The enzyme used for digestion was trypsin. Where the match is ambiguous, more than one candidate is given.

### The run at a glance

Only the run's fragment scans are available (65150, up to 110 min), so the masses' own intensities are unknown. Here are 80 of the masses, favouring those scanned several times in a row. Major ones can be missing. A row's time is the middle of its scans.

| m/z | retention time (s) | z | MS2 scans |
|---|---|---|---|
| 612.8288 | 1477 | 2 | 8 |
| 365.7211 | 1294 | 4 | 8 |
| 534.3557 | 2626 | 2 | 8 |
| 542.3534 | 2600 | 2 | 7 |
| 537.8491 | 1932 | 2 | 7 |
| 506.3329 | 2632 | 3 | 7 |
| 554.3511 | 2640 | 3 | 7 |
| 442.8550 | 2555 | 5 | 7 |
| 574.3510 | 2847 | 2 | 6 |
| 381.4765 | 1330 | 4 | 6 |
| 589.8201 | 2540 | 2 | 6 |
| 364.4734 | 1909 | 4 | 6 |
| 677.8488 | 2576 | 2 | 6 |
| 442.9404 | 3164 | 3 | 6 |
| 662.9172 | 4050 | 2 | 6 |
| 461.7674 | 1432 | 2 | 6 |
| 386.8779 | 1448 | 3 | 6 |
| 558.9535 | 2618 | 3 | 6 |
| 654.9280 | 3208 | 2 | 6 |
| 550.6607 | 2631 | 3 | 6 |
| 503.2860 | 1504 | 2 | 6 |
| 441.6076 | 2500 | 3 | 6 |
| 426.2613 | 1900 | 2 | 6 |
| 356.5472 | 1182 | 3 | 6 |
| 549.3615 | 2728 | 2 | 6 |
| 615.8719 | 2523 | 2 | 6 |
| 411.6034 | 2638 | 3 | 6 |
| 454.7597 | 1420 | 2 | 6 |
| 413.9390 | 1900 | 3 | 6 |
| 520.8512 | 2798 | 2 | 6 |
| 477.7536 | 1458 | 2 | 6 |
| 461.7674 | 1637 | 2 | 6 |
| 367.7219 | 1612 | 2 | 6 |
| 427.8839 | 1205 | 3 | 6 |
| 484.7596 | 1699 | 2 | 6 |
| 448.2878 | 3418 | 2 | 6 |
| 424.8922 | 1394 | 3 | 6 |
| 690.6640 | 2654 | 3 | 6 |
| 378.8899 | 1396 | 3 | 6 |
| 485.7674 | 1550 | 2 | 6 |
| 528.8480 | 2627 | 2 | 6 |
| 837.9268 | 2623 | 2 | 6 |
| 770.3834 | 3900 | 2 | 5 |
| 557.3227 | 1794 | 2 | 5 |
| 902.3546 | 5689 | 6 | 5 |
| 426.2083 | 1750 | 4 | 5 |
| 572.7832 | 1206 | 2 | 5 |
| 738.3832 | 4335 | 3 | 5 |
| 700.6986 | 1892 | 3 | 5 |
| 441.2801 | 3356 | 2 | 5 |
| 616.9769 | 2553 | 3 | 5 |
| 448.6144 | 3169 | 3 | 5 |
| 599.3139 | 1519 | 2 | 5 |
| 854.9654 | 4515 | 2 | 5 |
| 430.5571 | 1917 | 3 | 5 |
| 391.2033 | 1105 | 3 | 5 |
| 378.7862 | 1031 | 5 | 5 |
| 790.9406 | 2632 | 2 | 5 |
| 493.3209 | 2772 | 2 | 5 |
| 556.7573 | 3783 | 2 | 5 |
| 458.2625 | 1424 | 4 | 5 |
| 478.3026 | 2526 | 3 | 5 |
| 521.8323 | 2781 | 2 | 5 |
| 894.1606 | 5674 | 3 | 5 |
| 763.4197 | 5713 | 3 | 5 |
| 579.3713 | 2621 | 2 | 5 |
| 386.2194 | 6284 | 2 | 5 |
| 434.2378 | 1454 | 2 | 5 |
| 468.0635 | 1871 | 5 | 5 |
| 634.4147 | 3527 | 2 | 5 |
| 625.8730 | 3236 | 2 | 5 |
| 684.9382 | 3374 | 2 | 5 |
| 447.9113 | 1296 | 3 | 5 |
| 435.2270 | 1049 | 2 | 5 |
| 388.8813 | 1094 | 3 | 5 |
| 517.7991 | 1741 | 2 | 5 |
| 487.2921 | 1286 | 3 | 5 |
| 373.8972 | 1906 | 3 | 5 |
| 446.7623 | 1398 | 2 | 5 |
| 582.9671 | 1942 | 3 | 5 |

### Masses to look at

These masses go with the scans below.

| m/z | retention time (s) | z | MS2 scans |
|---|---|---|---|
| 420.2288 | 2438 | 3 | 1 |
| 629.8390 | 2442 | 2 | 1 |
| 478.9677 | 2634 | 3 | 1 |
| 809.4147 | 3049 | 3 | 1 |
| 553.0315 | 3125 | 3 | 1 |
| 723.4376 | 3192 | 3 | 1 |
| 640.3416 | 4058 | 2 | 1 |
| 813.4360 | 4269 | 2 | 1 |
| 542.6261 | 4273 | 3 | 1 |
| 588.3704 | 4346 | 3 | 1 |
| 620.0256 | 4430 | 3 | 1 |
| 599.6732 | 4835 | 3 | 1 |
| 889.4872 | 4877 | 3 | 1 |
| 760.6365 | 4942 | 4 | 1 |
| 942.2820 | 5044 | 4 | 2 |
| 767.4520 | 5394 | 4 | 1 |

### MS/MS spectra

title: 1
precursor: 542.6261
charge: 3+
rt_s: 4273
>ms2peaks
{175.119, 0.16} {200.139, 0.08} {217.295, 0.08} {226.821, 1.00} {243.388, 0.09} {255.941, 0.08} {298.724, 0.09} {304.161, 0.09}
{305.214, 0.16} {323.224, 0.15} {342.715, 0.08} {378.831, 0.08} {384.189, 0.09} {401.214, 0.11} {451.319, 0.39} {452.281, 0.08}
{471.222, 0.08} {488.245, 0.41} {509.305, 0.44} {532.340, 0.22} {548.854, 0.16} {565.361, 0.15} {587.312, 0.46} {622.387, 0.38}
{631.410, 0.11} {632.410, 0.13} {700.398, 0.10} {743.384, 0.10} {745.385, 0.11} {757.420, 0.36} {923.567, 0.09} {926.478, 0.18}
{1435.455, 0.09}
Top candidate: (+304.21)-FGLSC(+57.02)GLVSPER
Assignment confidence: 99%
Alternatives: nothing close
Matched peaks:
- y1, 175.119
- y2, 304.161
- tag ion, 305.214
- y3-NH3, 384.189
- y3, 401.214
- b1, 452.281
- y4-NH3, 471.222
- y4, 488.245
- b2, 509.305
- y5, 587.312
- b3, 622.387
- y6, 700.398
- y7, 757.420
- b6, 926.478

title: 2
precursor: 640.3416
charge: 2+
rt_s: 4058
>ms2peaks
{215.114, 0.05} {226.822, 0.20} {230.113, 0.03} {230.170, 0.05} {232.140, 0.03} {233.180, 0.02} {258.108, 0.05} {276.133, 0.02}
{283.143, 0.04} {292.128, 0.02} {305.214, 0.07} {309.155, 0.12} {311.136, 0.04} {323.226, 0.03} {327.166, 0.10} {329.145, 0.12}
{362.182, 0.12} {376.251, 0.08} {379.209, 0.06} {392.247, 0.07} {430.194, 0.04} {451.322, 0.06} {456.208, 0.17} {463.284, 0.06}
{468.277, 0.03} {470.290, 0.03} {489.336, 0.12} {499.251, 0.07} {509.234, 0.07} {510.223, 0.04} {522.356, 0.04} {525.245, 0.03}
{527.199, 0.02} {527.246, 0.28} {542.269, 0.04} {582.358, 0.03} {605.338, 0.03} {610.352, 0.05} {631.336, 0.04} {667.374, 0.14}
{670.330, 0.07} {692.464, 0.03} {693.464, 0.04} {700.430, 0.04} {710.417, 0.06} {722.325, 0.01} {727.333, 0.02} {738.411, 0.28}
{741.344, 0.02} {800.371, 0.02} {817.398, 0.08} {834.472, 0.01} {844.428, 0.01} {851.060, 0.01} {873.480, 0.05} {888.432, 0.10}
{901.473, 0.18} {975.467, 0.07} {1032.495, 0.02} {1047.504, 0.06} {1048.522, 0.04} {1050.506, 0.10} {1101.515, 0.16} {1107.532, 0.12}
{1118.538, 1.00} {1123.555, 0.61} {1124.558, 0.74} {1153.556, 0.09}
Top candidate: (+304.21)-SAFGAYFGR
Assignment confidence: 99%
Alternatives: nothing close
Matched peaks:
- y2-NH3, 215.114
- y2, 232.140
- int AFG, 276.133
- int GAY, 292.128
- tag ion, 305.214
- y3-NH3, 362.182
- y3, 379.209
- b1, 392.247
- b2, 463.284
- y4-NH3, 525.245
- y4, 542.269
- a3, 582.358
- b3, 610.352
- precursor-H2O^2+, 631.336
- b4, 667.374
- y6, 670.330
- a5, 710.417
- b5, 738.411
- y7-NH3, 800.371
- y7, 817.398
- a6, 873.480
- y8, 888.432
- b6, 901.473

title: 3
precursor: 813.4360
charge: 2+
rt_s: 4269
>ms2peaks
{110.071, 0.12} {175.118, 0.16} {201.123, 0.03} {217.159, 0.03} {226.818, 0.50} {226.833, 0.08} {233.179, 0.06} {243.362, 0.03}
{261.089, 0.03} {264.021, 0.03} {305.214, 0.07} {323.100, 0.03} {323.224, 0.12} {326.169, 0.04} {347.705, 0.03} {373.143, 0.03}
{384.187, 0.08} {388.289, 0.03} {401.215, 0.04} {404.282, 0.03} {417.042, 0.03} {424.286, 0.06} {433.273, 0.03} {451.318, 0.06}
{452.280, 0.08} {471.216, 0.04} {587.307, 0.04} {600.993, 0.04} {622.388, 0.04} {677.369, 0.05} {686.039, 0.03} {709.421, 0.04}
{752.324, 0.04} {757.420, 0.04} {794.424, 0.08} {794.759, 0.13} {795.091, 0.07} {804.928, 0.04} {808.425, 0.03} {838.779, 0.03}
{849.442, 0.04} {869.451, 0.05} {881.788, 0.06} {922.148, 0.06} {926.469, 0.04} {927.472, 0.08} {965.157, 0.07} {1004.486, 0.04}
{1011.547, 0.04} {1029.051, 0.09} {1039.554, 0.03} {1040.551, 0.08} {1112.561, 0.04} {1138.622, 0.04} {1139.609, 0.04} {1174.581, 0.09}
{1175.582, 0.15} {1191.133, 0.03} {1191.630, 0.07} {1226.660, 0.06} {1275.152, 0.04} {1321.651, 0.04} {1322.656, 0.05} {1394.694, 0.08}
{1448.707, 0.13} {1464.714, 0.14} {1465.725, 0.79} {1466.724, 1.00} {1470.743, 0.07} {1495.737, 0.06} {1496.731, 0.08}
Same neutral mass as scan 1, in a different charge state and at about the same time. The peaks in common include that scan's b1, b3, b6, y1, y3, y5 and y7.
Top candidate: (+304.21)-FGLSC(+57.02)GLVSPER
Assignment confidence: 99%
Alternatives: nothing close
Matched peaks:
- y1, 175.118
- tag ion, 305.214
- y3-NH3, 384.187
- y3, 401.215
- a1, 424.286
- b1, 452.280
- y4-NH3, 471.216
- y5, 587.307
- b3, 622.388
- b4, 709.421
- y7, 757.420
- precursor-NH3^2+, 804.928
- b5, 869.451
- b6, 926.469
- y9, 1004.486
- b7, 1039.554
- b8, 1138.622
- y11, 1174.581

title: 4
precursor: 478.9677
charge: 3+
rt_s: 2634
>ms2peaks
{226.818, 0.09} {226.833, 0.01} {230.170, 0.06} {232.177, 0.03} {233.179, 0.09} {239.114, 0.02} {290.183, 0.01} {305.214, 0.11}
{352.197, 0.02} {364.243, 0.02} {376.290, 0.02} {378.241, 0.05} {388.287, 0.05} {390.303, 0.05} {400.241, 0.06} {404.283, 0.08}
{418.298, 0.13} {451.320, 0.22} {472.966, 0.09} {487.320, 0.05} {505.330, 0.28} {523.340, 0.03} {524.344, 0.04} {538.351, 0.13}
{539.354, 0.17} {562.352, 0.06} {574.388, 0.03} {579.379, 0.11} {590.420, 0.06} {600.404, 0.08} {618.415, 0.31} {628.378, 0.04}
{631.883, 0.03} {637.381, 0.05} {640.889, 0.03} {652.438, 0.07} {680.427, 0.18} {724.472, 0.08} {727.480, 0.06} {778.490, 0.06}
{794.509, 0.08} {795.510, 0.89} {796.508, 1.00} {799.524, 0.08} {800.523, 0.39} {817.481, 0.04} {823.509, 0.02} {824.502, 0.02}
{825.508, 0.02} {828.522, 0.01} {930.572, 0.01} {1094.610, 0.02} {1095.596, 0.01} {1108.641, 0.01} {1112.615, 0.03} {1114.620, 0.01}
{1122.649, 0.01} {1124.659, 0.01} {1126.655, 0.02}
Top candidate: (+304.21)-VTLHTQK(+304.21)
Assignment confidence: 99%
Alternatives: nothing close
Matched peaks:
- tag ion, 305.214
- int TLH, 352.197
- a1, 376.290
- b4^2+, 378.241
- y4-H2O^2+, 400.241
- b1, 404.283
- y1, 451.320
- precursor-H2O^3+, 472.966
- b2-H2O, 487.320
- b2, 505.330
- y2-NH3, 562.352
- y2, 579.379
- a3, 590.420
- b3-H2O, 600.404
- b3, 618.415
- y3, 680.427
- y4, 817.481
- y5, 930.572

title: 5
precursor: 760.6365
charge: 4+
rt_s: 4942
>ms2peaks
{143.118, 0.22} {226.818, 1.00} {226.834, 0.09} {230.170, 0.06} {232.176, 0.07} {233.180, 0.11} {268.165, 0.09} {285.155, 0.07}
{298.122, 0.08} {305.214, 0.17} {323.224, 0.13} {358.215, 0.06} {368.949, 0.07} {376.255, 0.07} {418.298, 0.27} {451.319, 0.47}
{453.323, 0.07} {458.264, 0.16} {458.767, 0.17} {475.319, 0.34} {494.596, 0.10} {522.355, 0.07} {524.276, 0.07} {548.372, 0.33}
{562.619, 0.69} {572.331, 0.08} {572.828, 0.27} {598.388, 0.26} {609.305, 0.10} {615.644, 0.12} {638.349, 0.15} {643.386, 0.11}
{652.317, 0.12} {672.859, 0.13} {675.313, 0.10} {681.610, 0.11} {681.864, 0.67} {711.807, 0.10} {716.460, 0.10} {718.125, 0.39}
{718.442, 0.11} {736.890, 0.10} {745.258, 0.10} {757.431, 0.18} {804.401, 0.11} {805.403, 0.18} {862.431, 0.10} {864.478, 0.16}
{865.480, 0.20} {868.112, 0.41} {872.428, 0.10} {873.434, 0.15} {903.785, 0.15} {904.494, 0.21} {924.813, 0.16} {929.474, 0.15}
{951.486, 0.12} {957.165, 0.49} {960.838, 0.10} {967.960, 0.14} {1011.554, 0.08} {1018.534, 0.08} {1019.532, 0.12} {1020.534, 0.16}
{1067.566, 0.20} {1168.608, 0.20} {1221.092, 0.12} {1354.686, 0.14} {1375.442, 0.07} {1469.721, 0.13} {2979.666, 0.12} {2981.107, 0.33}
Top candidate: (+304.21)-EYK(+304.21)DMSHADWTYFNQLLNR
Assignment confidence: 99%
Alternatives: nothing close
Matched peaks:
- tag ion, 305.214
- b8^3+, 524.276
- b9^3+, 562.619
- b4^2+, 572.828
- b5^2+, 638.349
- y5, 643.386
- b6-H2O^2+, 672.859
- b6^2+, 681.864
- y6, 757.431
- y7, 904.494
- y8, 1067.566
- y9, 1168.608
- y10, 1354.686
- y11, 1469.721

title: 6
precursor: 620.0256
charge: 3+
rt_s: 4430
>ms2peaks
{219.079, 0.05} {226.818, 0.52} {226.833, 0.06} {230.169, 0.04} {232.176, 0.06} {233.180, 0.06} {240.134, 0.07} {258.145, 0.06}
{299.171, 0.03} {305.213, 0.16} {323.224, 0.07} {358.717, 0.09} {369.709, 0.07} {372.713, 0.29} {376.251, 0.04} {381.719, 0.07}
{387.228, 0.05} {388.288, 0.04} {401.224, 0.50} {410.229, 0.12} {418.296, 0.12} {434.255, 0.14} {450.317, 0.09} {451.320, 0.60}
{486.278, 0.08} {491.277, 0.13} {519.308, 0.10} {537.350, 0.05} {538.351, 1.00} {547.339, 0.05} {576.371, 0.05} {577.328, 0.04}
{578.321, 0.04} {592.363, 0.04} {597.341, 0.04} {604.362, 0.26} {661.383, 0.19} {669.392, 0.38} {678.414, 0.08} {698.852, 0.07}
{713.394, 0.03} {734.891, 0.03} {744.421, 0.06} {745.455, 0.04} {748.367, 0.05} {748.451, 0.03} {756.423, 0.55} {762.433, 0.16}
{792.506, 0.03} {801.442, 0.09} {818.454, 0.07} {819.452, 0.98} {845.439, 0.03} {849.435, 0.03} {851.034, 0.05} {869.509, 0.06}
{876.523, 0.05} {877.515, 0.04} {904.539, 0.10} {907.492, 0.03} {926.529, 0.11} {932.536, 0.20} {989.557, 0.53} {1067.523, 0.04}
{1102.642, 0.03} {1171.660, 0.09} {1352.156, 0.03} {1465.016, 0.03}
Top candidate: (+304.21)-EGLGTGLGLSMSK(+304.21)
Assignment confidence: 99%
Alternatives: nothing close
Matched peaks:
- int SM, 219.079
- int GLS-H2O, 240.134
- int GLS, 258.145
- tag ion, 305.213
- y4-H2O^2+, 369.709
- b1, 434.255
- y1, 451.320
- b2, 491.277
- y2, 538.351
- a3, 576.371
- b3, 604.362
- b4, 661.383
- y3, 669.392
- b5-H2O, 744.421
- y4, 756.423
- b5, 762.433
- b6-H2O, 801.442
- b6, 819.452
- y5, 869.509
- a7, 904.539
- y6, 926.529
- b7, 932.536
- b8, 989.557
- b9, 1102.642
- b10-H2O, 1171.660

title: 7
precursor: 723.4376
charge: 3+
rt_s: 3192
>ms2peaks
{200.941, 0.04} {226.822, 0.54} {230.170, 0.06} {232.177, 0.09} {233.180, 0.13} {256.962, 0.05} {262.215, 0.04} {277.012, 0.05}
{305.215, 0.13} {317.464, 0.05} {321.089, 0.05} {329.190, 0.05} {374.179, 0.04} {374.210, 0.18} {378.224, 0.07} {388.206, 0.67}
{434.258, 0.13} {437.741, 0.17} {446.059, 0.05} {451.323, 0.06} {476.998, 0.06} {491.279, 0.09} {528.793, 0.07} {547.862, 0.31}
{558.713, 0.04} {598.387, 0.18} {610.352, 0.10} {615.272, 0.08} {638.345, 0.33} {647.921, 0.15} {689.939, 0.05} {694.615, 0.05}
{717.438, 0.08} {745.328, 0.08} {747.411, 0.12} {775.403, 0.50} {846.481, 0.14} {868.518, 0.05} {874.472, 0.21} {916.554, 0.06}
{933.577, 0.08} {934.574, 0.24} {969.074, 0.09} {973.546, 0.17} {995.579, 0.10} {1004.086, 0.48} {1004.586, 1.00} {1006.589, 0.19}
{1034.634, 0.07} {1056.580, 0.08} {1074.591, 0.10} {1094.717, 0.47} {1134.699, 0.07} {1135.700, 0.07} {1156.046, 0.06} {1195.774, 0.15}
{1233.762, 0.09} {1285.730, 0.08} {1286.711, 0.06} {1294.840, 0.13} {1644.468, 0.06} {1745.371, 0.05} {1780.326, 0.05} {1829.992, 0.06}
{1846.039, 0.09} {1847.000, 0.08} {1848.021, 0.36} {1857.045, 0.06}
Top candidate: (+304.21)-EGFHVVTPNK(+304.21)K(+304.21)
Assignment confidence: 99%
Alternatives: nothing close
Matched peaks:
- tag ion, 305.215
- b4^2+, 388.206
- b1, 434.258
- b5^2+, 437.741
- y1, 451.323
- b2, 491.279
- b7-H2O^2+, 528.793
- y4^2+, 547.862
- y5^2+, 598.387
- a3, 610.352
- b3, 638.345
- y6^2+, 647.921
- precursor-H2O^3+, 717.438
- a4, 747.411
- b4, 775.403
- a5, 846.481
- b5, 874.472
- b6, 973.546
- b7-H2O, 1056.580
- b7, 1074.591
- y4, 1094.717
- y5, 1195.774
- y6, 1294.840

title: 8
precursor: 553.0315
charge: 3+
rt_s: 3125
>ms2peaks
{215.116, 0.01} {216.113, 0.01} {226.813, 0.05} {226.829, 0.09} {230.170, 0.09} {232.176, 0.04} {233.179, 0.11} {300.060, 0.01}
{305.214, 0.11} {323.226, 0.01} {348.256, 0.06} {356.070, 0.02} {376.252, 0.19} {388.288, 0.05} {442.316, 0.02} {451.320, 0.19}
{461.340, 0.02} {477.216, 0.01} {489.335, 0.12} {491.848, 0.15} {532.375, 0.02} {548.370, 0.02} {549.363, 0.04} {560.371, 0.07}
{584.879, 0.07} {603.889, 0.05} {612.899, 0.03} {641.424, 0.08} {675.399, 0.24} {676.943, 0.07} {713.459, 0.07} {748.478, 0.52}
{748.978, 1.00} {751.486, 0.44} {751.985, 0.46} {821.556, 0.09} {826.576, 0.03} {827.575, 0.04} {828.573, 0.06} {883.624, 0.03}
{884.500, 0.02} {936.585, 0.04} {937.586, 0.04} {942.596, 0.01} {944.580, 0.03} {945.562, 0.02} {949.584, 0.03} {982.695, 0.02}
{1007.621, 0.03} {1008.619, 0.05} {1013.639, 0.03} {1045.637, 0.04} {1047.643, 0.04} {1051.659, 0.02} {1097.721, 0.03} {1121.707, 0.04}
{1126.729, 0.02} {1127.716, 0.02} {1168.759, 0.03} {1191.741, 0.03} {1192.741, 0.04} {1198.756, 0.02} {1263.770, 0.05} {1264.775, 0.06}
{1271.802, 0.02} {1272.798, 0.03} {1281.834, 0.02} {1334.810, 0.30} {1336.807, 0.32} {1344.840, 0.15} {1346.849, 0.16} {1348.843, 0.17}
Top candidate: (+304.21)-AIADVK(+304.21)K(+304.21)
Assignment confidence: 99%
Alternatives: nothing close
Matched peaks:
- tag ion, 305.214
- a1, 348.256
- b1, 376.252
- y2^2+, 442.316
- y1, 451.320
- a2, 461.340
- b2, 489.335
- y3^2+, 491.848
- a3, 532.375
- y4^2+, 549.363
- b3, 560.371
- y5^2+, 584.879
- b6^2+, 603.889
- y6^2+, 641.424
- b4, 675.399
- y2, 883.624
- y3, 982.695
- y4, 1097.721
- y5, 1168.759
- y6, 1281.834

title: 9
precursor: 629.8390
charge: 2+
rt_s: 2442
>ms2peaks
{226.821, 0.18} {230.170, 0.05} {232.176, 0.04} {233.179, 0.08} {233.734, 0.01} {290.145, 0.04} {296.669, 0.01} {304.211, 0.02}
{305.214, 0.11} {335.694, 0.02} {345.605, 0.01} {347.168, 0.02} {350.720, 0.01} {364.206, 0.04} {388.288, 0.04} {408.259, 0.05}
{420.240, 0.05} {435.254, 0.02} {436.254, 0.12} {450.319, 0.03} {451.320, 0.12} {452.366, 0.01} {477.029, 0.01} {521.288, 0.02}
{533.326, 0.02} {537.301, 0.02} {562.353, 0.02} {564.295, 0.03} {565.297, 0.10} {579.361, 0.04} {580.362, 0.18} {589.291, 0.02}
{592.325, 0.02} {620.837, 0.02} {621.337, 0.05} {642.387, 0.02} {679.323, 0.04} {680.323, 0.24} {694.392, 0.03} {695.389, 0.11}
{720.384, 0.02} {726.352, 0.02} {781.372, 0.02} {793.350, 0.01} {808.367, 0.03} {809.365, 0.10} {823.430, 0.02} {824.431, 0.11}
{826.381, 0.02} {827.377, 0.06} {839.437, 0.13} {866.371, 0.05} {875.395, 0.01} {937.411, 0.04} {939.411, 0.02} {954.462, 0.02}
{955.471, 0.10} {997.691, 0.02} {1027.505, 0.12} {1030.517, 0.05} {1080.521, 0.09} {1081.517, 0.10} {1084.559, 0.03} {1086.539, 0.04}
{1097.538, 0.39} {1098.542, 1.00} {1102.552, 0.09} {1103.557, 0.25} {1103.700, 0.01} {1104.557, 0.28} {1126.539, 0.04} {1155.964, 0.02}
Top candidate: (+304.21)-DIHGLEDR
Assignment confidence: 90%
Alternatives: nothing close
Matched peaks:
- y2, 290.145
- tag ion, 305.214
- b4^2+, 364.206
- b1, 420.240
- b2, 533.326
- y5, 589.291
- precursor-H2O^2+, 620.837
- a3, 642.387
- y6, 726.352
- y7, 839.437
- b7, 1084.559

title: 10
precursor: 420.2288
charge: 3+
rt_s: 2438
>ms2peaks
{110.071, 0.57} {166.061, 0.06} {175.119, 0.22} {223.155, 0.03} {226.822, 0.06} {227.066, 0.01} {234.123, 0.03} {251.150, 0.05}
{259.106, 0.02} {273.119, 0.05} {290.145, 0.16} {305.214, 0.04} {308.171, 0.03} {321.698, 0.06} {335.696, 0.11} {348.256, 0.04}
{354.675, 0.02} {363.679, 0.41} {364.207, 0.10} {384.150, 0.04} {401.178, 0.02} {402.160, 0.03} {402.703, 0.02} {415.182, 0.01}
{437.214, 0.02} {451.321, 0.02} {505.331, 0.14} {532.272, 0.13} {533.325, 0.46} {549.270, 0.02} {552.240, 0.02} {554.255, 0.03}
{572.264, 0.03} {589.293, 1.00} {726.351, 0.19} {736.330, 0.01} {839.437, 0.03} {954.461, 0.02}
Same neutral mass as scan 9, in a different charge state and at about the same time. Recurring here: that scan's b2, b4^2+, y2, y5, y6 and y7.
Top candidate: (+304.21)-DIHGLEDR
Assignment confidence: 99%
Alternatives: nothing close
Matched peaks:
- immonium H, 110.071
- y1, 175.119
- int IH-CO, 223.155
- int IH, 251.150
- y2-NH3, 273.119
- y2, 290.145
- tag ion, 305.214
- int IHG, 308.171
- b3^2+, 335.696
- y6-H2O^2+, 354.675
- y6^2+, 363.679
- b4^2+, 364.207
- y3-H2O, 401.178
- y3-NH3, 402.160
- int GLED, 415.182
- int HGLE, 437.214
- a2, 505.331
- y4, 532.272
- b2, 533.325
- y5-NH3, 572.264
- y5, 589.293
- y6, 726.351
- y7, 839.437

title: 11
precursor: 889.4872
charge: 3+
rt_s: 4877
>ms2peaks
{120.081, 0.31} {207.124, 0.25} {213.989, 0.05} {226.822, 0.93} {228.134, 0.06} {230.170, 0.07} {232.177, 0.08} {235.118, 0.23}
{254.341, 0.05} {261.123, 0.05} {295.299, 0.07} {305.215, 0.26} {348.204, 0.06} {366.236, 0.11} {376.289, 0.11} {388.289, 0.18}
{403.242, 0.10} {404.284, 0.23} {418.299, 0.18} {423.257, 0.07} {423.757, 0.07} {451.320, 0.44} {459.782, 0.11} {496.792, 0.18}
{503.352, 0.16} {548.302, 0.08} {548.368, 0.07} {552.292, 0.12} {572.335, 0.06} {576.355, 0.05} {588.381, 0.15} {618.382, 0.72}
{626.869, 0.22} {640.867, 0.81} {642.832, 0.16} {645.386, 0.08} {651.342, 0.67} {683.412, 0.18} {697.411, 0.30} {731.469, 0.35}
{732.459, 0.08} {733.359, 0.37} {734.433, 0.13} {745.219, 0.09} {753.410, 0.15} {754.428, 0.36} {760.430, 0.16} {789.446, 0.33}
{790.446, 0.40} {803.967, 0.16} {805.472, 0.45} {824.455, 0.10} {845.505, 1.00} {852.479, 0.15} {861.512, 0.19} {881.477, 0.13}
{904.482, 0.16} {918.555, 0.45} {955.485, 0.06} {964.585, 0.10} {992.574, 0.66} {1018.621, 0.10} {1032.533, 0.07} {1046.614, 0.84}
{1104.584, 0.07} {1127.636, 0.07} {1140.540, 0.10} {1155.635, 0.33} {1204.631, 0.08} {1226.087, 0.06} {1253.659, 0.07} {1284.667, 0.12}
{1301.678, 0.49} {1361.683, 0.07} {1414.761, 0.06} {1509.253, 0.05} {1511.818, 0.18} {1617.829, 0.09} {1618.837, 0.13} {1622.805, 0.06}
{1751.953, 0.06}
Top candidate: (+304.21)-VVDINFYPIPTAQDSNHK(+304.21)
Assignment confidence: 99%
Alternatives: nothing close
Matched peaks:
- immonium F, 120.081
- int IN, 228.134
- int YP, 261.123
- tag ion, 305.215
- a1, 376.289
- b1, 404.284
- y1, 451.320
- b2, 503.352
- y7^2+, 552.292
- y2, 588.381
- b3, 618.382
- y9-NH3^2+, 642.832
- y9^2+, 651.342
- b4, 731.469
- b5, 845.505
- y5, 904.482
- a6, 964.585
- b6, 992.574
- y6, 1032.533
- a7, 1127.636
- b7, 1155.635
- y8, 1204.631
- y9, 1301.678
- y10, 1414.761
- y11, 1511.818

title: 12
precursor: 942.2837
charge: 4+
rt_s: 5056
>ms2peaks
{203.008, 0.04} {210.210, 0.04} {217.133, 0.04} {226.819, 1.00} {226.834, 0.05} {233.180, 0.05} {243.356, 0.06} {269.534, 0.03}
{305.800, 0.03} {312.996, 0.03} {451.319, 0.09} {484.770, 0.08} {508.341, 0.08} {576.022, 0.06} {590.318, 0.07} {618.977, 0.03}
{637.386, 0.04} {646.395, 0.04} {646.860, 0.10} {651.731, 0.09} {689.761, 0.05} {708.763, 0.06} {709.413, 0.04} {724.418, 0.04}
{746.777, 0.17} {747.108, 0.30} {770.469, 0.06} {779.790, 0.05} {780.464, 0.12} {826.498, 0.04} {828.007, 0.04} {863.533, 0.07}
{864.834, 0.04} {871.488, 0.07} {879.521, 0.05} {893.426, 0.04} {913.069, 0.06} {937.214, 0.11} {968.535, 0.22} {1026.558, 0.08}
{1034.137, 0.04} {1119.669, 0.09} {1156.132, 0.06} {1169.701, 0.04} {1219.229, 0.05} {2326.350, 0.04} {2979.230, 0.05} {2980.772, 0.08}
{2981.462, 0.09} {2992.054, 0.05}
Top candidate: no peptide assigned

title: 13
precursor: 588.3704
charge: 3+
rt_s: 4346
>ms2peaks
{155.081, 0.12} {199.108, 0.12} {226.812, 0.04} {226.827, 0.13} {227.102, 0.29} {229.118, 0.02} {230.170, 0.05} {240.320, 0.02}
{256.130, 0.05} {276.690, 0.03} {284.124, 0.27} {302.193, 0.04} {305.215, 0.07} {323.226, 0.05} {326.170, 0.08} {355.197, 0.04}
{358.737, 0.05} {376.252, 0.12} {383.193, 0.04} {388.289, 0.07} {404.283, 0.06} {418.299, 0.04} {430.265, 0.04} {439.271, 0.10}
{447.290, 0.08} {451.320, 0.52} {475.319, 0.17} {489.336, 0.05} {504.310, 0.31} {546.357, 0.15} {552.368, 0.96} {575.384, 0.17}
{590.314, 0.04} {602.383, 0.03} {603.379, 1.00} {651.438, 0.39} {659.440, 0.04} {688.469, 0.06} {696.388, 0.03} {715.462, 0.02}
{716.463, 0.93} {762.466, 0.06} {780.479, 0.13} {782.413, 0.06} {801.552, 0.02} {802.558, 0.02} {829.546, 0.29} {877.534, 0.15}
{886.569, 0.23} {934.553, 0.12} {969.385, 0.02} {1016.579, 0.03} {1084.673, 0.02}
Top candidate: (+304.21)-AAGVLLGPEVTK(+304.21)
Assignment confidence: 99%
Alternatives: nothing close
Matched peaks:
- int GP, 155.081
- int PE-CO, 199.108
- int PE, 227.102
- int EV, 229.118
- y2^2+, 276.690
- int GPE, 284.124
- tag ion, 305.215
- int PEV, 326.170
- b1, 376.252
- int GPEV, 383.193
- y5-H2O^2+, 430.265
- y5^2+, 439.271
- b2, 447.290
- y1, 451.320
- b3, 504.310
- y2, 552.368
- a4, 575.384
- b4, 603.379
- y3, 651.438
- a5, 688.469
- b5, 716.463
- y4-H2O, 762.466
- y4, 780.479
- a6, 801.552
- b6, 829.546
- y5, 877.534
- b7, 886.569
- y6, 934.553

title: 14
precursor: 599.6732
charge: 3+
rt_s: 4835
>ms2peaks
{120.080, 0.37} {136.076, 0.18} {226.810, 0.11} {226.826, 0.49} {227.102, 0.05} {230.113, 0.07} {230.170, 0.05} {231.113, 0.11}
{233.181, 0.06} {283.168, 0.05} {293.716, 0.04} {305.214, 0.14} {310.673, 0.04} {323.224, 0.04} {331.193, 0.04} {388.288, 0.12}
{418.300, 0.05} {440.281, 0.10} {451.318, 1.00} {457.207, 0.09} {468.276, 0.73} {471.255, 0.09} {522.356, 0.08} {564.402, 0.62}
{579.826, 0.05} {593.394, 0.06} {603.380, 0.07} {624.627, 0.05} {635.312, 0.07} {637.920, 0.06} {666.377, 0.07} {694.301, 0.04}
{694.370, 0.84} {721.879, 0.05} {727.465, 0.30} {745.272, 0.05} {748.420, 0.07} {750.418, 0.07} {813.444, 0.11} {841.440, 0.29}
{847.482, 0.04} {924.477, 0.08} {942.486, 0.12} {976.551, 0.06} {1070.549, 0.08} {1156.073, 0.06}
Top candidate: (+304.21)-YPEFTQYLK(+304.21)
Assignment confidence: 98%
Alternatives: nothing close
Matched peaks:
- immonium F, 120.080
- immonium Y, 136.076
- int PE, 227.102
- int TQ, 230.113
- tag ion, 305.214
- a1, 440.281
- y1, 451.318
- b1, 468.276
- y2, 564.402
- a3, 666.377
- b3, 694.370
- y3, 727.465
- a4, 813.444
- b4, 841.440
- b5-H2O, 924.477
- b5, 942.486
- b6, 1070.549

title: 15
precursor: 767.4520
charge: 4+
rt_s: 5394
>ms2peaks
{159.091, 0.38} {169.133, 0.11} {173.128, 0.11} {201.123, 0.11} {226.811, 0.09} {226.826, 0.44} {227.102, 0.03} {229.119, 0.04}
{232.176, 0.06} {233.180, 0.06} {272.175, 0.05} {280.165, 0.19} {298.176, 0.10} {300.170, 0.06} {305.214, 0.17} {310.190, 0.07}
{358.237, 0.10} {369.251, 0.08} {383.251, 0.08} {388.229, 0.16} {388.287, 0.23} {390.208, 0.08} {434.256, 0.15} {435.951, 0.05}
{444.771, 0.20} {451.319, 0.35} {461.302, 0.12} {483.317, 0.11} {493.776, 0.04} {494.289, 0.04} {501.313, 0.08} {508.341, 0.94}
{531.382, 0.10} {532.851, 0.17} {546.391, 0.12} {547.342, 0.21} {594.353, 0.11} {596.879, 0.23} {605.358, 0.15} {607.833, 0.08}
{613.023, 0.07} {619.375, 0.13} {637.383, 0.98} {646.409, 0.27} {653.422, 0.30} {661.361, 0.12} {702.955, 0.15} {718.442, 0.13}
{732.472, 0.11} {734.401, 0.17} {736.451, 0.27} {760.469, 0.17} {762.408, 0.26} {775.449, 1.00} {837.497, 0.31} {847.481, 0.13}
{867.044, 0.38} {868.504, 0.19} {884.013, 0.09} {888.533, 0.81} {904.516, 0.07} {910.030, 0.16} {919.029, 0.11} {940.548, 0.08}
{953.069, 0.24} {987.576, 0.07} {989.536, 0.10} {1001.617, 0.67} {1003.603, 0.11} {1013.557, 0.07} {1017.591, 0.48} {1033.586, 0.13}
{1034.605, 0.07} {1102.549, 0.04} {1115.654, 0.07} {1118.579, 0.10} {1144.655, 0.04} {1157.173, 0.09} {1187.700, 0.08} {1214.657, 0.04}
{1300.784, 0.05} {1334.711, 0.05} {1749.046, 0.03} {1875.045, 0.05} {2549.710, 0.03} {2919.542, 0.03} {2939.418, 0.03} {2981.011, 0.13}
Top candidate: (+304.21)-ELVELLWLK(+304.21)GDEPVTVEGK(+304.21)
Assignment confidence: 99%
Alternatives: nothing close
Matched peaks:
- immonium W, 159.091
- int VT-CO, 173.128
- int VT, 201.123
- int EP, 227.102
- int VE, 229.119
- int LW-CO, 272.175
- int PVT-H2O, 280.165
- int PVT, 298.176
- int LW, 300.170
- tag ion, 305.214
- y3-H2O^2+, 310.190
- b1, 434.256
- y1, 451.319
- y2, 508.341
- int LK(+304.21), 546.391
- b2, 547.342
- int K(+304.21)GD, 605.358
- y3-H2O, 619.375
- y3, 637.383
- b3, 646.409
- y4-H2O, 718.442
- int WLK(+304.21), 732.472
- int K(+304.21)GDE, 734.401
- y4, 736.451
- b4, 775.449
- y5, 837.497
- b9^2+, 867.044
- y11^2+, 884.013
- b5, 888.533
- y12^2+, 940.548
- b11^2+, 953.069
- b6, 1001.617
- b12^2+, 1017.591
- y13^2+, 1033.586
- b14^2+, 1115.654
- y8-H2O, 1144.655
- b15-H2O^2+, 1157.173
- b7, 1187.700
- b8, 1300.784
- y10, 1334.711

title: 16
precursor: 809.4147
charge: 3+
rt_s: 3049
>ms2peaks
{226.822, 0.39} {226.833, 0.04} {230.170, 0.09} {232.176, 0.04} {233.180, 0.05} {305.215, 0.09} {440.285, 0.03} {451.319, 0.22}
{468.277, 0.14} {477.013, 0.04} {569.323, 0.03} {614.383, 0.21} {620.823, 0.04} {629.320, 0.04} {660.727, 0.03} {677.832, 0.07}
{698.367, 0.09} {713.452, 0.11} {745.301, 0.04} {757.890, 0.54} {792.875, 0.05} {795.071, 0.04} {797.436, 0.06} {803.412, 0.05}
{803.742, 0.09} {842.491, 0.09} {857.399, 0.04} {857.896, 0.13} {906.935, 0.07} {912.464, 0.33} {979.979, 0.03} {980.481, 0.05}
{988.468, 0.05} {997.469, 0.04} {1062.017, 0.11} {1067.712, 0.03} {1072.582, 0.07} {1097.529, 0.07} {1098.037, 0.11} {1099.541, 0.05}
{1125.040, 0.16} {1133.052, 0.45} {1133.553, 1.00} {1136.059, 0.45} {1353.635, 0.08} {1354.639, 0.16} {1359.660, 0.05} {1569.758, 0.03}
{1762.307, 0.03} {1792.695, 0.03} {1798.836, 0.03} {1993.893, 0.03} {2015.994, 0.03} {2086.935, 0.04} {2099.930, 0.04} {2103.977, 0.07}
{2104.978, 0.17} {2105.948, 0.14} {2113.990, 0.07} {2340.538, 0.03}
Top candidate: (+304.21)-YTEVDGNRDTEEVYK(+304.21)
Assignment confidence: 99%
Alternatives: nothing close
Matched peaks:
- tag ion, 305.215
- a1, 440.285
- y1, 451.319
- b1, 468.277
- b2, 569.323
- y2, 614.383
- b9^2+, 677.832
- b3, 698.367
- y3, 713.452
- y10^2+, 757.890
- b11^2+, 792.875
- b4, 797.436
- precursor-H2O^3+, 803.412
- precursor-NH3^3+, 803.742
- y4, 842.491
- b12^2+, 857.399
- b13^2+, 906.935
- b5, 912.464
- y14^2+, 979.979
- y14^2+ isotope, 980.481
- b14^2+, 988.468
- y6, 1072.582

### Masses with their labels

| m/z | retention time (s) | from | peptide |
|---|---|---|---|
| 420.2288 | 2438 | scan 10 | (+304.21)-DIHGLEDR |
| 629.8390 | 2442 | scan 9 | (+304.21)-DIHGLEDR |
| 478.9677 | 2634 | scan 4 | (+304.21)-VTLHTQK(+304.21) |
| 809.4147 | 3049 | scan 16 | (+304.21)-YTEVDGNRDTEEVYK(+304.21) |
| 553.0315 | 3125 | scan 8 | (+304.21)-AIADVK(+304.21)K(+304.21) |
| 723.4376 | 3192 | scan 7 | (+304.21)-EGFHVVTPNK(+304.21)K(+304.21) |
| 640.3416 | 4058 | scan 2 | (+304.21)-SAFGAYFGR |
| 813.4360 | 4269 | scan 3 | (+304.21)-FGLSC(+57.02)GLVSPER |
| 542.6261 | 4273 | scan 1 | (+304.21)-FGLSC(+57.02)GLVSPER |
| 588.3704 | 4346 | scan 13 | (+304.21)-AAGVLLGPEVTK(+304.21) |
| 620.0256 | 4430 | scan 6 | (+304.21)-EGLGTGLGLSMSK(+304.21) |
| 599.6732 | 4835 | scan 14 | (+304.21)-YPEFTQYLK(+304.21) |
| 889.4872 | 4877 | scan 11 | (+304.21)-VVDINFYPIPTAQDSNHK(+304.21) |
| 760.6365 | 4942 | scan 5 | (+304.21)-EYK(+304.21)DMSHADWTYFNQLLNR |
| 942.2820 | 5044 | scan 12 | unknown |
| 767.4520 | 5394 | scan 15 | (+304.21)-ELVELLWLK(+304.21)GDEPVTVEGK(+304.21) |